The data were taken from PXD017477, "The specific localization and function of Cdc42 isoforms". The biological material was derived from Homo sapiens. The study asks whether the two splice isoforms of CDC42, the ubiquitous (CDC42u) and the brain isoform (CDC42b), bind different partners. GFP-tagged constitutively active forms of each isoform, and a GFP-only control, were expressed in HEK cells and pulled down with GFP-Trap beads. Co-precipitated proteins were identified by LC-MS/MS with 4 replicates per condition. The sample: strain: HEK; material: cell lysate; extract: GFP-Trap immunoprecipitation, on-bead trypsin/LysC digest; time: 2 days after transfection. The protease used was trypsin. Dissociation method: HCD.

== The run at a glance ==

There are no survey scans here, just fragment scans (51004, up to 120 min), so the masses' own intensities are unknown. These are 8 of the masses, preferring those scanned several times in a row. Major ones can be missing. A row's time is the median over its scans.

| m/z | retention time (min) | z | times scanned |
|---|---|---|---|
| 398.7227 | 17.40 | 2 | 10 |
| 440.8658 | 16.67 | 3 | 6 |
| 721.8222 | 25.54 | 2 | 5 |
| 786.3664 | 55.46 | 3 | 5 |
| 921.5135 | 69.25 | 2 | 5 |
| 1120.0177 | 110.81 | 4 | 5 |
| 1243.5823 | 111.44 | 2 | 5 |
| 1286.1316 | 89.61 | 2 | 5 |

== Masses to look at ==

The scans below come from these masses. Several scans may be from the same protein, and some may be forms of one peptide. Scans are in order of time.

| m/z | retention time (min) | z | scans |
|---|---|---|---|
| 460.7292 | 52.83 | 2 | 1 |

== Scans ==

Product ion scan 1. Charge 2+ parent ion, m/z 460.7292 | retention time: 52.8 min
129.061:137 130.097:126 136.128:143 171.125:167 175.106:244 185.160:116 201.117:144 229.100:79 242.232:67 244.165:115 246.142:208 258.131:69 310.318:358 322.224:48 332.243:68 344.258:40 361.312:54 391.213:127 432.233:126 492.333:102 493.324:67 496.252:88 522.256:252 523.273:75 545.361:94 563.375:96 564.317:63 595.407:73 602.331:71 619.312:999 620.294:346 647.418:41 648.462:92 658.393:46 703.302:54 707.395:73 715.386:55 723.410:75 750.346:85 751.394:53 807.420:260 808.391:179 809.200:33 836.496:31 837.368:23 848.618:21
Interpretation: LGMPMCLR 90%
From: Guanine nucleotide-binding protein subunit beta-like protein 1 (GNB1L, Q9BYB4)
Annotation:
391.213  y3
522.256  y4
619.312  y5
750.346  y6

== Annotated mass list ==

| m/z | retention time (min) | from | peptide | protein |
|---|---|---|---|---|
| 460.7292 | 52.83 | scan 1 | LGMPMCLR | GNB1L |